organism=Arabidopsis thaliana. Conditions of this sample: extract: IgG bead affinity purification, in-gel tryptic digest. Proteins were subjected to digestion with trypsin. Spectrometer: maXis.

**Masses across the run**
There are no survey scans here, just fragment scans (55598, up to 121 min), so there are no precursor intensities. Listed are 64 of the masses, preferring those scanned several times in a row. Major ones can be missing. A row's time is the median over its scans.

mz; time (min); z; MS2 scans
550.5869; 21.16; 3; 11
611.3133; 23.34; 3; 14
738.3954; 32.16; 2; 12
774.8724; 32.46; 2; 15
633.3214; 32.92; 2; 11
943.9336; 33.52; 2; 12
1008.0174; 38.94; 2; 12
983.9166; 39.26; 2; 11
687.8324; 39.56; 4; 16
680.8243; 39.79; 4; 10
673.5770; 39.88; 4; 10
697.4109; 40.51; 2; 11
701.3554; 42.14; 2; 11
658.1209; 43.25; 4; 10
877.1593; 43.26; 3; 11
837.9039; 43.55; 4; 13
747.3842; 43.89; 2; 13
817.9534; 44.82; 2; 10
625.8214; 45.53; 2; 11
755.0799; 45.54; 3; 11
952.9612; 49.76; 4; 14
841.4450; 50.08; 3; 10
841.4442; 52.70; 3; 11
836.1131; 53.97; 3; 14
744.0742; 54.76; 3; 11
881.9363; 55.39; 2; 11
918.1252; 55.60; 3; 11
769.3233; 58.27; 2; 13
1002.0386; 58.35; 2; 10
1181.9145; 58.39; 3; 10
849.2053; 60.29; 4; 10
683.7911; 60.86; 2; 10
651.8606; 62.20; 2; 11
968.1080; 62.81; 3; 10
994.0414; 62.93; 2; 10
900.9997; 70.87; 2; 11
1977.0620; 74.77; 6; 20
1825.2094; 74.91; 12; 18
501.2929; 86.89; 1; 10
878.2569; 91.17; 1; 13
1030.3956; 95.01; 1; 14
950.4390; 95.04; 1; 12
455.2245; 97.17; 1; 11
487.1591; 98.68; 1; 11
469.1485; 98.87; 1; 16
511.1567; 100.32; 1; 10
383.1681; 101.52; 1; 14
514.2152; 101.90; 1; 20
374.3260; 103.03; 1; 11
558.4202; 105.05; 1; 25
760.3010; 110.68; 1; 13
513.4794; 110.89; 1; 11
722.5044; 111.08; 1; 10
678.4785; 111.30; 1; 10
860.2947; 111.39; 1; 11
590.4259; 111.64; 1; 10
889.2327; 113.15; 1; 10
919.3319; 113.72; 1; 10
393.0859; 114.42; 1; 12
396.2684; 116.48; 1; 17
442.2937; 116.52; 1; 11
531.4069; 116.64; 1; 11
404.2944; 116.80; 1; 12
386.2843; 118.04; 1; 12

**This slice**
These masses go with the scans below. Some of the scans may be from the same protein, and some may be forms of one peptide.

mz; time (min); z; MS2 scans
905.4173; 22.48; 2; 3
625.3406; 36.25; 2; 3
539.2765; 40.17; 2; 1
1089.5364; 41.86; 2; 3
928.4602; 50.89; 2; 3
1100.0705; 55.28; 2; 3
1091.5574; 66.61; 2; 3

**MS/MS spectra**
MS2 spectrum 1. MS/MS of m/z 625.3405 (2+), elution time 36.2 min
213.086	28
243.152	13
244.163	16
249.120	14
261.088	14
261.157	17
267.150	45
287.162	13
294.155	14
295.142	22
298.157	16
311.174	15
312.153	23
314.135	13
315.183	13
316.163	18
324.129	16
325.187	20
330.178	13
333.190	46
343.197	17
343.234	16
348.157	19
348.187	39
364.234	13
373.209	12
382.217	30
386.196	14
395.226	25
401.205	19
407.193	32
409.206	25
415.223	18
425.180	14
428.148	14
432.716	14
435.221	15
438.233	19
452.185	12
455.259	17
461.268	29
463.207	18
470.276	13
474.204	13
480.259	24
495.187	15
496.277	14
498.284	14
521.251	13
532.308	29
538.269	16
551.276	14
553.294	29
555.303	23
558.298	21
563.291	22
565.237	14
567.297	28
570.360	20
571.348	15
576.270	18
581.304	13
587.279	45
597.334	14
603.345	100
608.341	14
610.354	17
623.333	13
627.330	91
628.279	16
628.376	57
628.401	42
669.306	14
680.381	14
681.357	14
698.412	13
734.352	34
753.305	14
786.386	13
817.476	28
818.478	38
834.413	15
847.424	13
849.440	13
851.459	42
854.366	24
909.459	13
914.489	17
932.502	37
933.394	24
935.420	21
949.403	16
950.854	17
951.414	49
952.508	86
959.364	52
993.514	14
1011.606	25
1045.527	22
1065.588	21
Matches:
* SPITGQIGTFTK: 90%
Source protein: Outer membrane OMP85 family protein (Q8LEH7)
Explained peaks: 395.226: y3; 438.233: b5-H2O; 496.277: y4; 553.294: y5; 851.459: y8; 952.508: y9; 1065.588: y10

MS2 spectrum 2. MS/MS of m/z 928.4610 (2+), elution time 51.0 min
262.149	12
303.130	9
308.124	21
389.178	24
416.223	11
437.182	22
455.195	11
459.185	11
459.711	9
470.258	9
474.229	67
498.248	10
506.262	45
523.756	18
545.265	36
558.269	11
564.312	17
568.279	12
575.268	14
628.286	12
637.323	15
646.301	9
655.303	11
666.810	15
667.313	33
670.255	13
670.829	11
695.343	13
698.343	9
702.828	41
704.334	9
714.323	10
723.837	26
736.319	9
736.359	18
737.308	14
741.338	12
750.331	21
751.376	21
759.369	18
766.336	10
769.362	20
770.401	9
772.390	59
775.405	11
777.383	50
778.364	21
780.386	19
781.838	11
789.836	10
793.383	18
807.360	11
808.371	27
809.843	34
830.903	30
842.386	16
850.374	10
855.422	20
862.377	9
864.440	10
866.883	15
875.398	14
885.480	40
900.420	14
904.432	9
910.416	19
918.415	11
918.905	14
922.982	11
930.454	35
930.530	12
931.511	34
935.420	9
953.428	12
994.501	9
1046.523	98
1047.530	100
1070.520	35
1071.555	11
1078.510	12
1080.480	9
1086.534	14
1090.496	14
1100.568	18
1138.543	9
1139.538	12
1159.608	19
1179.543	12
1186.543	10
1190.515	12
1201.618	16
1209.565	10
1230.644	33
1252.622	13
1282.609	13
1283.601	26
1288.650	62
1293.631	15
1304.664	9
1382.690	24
Matches:
* GYSFISTSQIGGLAPDSR: 99%
Source protein: Outer membrane OMP85 family protein (Q8LEH7)
Explained peaks: 262.149: y2; 308.124: b3; 437.182: b4-H2O; 455.195: b4; 474.229: y4; 545.265: y5; 568.279: b5; 655.303: b6; 698.343: y7-NH3; 772.390: y8; 885.480: y9; 953.428: b9-H2O; 1100.568: y11; 1201.618: y12; 1288.650: y13; 1293.631: b13-H2O; 1382.690: b14

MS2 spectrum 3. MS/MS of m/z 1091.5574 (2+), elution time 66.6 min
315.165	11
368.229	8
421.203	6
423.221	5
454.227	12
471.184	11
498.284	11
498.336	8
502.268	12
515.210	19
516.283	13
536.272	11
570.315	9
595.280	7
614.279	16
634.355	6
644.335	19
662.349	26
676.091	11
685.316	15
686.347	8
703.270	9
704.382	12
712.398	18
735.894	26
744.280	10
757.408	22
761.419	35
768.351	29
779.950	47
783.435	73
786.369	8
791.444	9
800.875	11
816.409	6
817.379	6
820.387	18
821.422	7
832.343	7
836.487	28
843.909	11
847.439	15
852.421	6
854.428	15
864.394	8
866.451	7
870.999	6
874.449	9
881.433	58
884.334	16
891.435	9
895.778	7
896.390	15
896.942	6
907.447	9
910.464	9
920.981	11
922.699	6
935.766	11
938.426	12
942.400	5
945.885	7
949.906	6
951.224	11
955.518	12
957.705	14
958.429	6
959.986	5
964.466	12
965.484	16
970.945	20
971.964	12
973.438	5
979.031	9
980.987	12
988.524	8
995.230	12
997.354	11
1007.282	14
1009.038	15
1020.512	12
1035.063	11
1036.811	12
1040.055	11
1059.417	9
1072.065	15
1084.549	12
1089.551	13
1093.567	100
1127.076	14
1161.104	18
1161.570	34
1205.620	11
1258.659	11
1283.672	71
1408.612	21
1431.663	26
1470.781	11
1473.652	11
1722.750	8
Matches:
* (pyro)-QNSTTVATLPTPLNFPEVNR: 90%
Source protein: DNA-directed RNA polymerase I subunit rpa49 (AN1_LOCUS12753, A0A654F700)
Explained peaks: 515.210: b5; 614.279: b6; 685.316: b7; 768.351: b8-H2O; 786.369: b8; 881.433: b9-H2O; 979.031: y18^2+; 988.524: y8; 1283.672: y11

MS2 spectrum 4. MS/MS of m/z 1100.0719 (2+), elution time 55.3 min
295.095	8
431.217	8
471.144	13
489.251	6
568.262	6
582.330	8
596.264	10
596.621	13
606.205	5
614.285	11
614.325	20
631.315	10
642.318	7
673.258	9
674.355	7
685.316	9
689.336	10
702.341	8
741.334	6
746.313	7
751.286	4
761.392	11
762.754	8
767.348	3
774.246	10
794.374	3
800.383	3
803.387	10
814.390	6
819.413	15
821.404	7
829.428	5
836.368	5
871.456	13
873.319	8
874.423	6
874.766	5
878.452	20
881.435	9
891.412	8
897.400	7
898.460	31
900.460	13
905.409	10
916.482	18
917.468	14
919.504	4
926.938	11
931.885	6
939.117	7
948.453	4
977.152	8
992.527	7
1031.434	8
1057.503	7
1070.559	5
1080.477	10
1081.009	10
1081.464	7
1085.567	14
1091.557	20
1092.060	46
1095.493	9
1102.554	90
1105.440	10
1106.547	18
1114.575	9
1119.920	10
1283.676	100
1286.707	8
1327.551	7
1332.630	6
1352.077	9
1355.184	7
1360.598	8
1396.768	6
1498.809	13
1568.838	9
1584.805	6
Compared with scan 3, the neutral mass is about 17.03 Da heavier. Shared peaks include scan 3's y11. Moved by the same mass: that scan's b7 to 702.341, b8 to 803.387.
Matches:
* QNSTTVATLPTPLNFPEVNR: 90%
Source protein: DNA-directed RNA polymerase I subunit rpa49 (AN1_LOCUS12753, A0A654F700)
Explained peaks: 614.285: b6-NH3; 614.325: y5; 685.316: b7-NH3; 702.341: b7; 761.392: y6; 803.387: b8; 898.460: b9-H2O; 916.482: b9; 1085.567: y9; 1091.557: p-NH3^2+; 1092.060: p-NH3^2+ isotope; 1114.575: b11; 1283.676: y11; 1396.768: y12; 1568.838: y14

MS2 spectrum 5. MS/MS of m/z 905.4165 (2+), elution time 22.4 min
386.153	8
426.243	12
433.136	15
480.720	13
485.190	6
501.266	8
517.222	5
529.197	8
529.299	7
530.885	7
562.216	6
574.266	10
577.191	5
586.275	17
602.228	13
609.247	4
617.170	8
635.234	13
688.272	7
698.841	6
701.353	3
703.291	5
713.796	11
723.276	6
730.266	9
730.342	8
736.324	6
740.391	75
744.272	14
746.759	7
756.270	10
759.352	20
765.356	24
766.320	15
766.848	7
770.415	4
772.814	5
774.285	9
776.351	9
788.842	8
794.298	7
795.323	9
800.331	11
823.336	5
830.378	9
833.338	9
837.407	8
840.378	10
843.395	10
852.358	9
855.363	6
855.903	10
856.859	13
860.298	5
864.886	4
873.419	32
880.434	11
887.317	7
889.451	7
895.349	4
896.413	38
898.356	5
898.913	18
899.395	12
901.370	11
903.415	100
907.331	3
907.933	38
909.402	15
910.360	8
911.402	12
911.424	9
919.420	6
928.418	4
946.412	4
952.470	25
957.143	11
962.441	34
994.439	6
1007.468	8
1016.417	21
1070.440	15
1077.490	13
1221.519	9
Matches:
* (ac)-M(ox)ENPAEKPDPNPSTPK: 90%
Source protein: Outer membrane OMP85 family protein (Q8LEH7)
Explained peaks: 433.136: b3; 529.299: y5; 730.266: b6; 740.391: y7; 837.407: y8-H2O; 873.419: p-CH4SO^2+; 896.413: p-H2O^2+; 952.470: y9; 1070.440: b9

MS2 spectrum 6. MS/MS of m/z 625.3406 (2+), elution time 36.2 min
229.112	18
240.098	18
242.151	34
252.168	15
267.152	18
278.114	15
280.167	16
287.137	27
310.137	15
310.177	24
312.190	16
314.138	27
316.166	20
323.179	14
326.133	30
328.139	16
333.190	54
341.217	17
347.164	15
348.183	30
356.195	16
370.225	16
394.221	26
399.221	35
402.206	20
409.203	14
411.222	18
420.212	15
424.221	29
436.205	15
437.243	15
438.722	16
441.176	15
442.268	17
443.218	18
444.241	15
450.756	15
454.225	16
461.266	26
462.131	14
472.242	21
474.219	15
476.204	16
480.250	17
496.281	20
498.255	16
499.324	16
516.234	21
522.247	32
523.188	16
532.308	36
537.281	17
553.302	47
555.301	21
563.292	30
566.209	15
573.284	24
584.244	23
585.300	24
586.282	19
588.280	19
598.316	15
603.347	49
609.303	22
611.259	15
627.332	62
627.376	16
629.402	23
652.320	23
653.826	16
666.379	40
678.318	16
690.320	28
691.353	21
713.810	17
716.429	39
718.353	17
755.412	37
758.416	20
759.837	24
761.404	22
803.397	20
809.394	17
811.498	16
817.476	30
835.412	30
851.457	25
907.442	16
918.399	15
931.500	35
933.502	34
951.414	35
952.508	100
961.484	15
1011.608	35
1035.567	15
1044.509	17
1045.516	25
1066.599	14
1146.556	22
The same precursor as scan 1 and at about the same time. Shared peaks include that scan's y4, y5, y8 and y9.
Matches:
* SPITGQIGTFTK: 90%
Source protein: Outer membrane OMP85 family protein (Q8LEH7)
Explained peaks: 280.167: b3-H2O; 399.221: b4; 496.281: y4; 553.302: y5; 666.379: y6; 851.457: y8; 952.508: y9

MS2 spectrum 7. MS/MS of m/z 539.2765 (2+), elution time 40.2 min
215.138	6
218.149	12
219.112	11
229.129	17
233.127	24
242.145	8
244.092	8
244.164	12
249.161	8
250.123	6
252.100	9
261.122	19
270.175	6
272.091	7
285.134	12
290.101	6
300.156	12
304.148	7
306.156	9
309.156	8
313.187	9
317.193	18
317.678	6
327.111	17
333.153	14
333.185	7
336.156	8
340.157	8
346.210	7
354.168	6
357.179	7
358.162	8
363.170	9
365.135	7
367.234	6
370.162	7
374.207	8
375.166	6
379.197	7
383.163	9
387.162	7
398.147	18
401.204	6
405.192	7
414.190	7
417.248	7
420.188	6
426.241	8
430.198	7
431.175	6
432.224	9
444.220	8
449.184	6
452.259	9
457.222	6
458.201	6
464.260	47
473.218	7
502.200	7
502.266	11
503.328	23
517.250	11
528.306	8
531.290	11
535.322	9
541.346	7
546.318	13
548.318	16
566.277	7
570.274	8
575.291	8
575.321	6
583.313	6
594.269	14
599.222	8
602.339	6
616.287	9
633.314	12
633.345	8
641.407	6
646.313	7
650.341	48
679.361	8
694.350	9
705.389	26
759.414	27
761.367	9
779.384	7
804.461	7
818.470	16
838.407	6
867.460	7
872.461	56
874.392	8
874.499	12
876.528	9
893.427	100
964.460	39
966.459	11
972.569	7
Matches:
* LAGGEWFAAR: 99%
Source protein: Serine/threonine-protein phosphatase 2A 65 kDa regulatory subunit A alpha isoform (PP2AA1, Q38845)
Explained peaks: 229.129: y2-NH3; 242.145: b3; 244.092: internal GGE; 317.193: y3; 405.192: internal WFA; 464.260: y4; 633.314: y5-NH3; 650.341: y5; 761.367: b7; 779.384: y6; 893.427: y8; 964.460: y9

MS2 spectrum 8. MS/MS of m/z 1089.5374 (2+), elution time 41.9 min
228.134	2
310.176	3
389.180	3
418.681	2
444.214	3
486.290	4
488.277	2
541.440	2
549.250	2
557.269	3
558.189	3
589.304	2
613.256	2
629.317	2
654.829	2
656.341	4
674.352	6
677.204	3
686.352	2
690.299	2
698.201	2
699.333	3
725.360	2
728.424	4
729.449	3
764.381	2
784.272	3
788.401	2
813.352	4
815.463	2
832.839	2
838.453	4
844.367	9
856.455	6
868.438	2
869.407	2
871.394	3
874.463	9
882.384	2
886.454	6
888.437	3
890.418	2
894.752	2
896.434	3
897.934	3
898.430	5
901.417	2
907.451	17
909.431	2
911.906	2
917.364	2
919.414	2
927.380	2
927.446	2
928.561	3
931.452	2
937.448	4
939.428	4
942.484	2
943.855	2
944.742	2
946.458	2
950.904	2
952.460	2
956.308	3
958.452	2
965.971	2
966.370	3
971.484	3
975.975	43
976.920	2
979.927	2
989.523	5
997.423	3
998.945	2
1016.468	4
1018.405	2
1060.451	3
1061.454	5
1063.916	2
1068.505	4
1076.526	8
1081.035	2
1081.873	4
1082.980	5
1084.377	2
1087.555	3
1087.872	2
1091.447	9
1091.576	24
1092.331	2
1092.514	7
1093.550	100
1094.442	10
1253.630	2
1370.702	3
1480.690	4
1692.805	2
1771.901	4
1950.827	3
Matches:
* NIPPYNTAATTANEAYPLEK: 90%
Source protein: DNA-directed RNA polymerase I subunit rpa49 (AN1_LOCUS12753, A0A654F700)
Explained peaks: 228.134: b2; 486.290: y4; 699.333: b6; 788.401: y15-H2O^2+; 927.446: y17^2+; 942.484: b9; 946.458: y8-NH3; 975.975: y18^2+; 1081.035: p-NH3^2+; 1692.805: b16

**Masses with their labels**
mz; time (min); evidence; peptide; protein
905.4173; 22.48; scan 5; (ac)-M(ox)ENPAEKPDPNPSTPK; Outer membrane OMP85 family protein (Q8LEH7)
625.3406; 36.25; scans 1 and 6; SPITGQIGTFTK; Outer membrane OMP85 family protein (Q8LEH7)
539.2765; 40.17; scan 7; LAGGEWFAAR; PP2AA1
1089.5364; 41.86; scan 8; NIPPYNTAATTANEAYPLEK; DNA-directed RNA polymerase I subunit rpa49 (A0A654F700)
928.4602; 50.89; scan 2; GYSFISTSQIGGLAPDSR; Outer membrane OMP85 family protein (Q8LEH7)
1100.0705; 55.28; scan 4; QNSTTVATLPTPLNFPEVNR; DNA-directed RNA polymerase I subunit rpa49 (A0A654F700)
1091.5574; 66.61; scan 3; (pyro)-QNSTTVATLPTPLNFPEVNR; DNA-directed RNA polymerase I subunit rpa49 (A0A654F700)

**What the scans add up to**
- Scans 1, 2, 5 and 6: 3 peptides of Outer membrane OMP85 family protein (Q8LEH7). These scans cover residues 1-16, 154-165 and 305-322 of its 524 residues.
- Scans 3, 4 and 8: 2 peptides of DNA-directed RNA polymerase I subunit rpa49 (AN1_LOCUS12753, A0A654F700). These scans cover residues 243-262 and 417-436 of its 442 residues.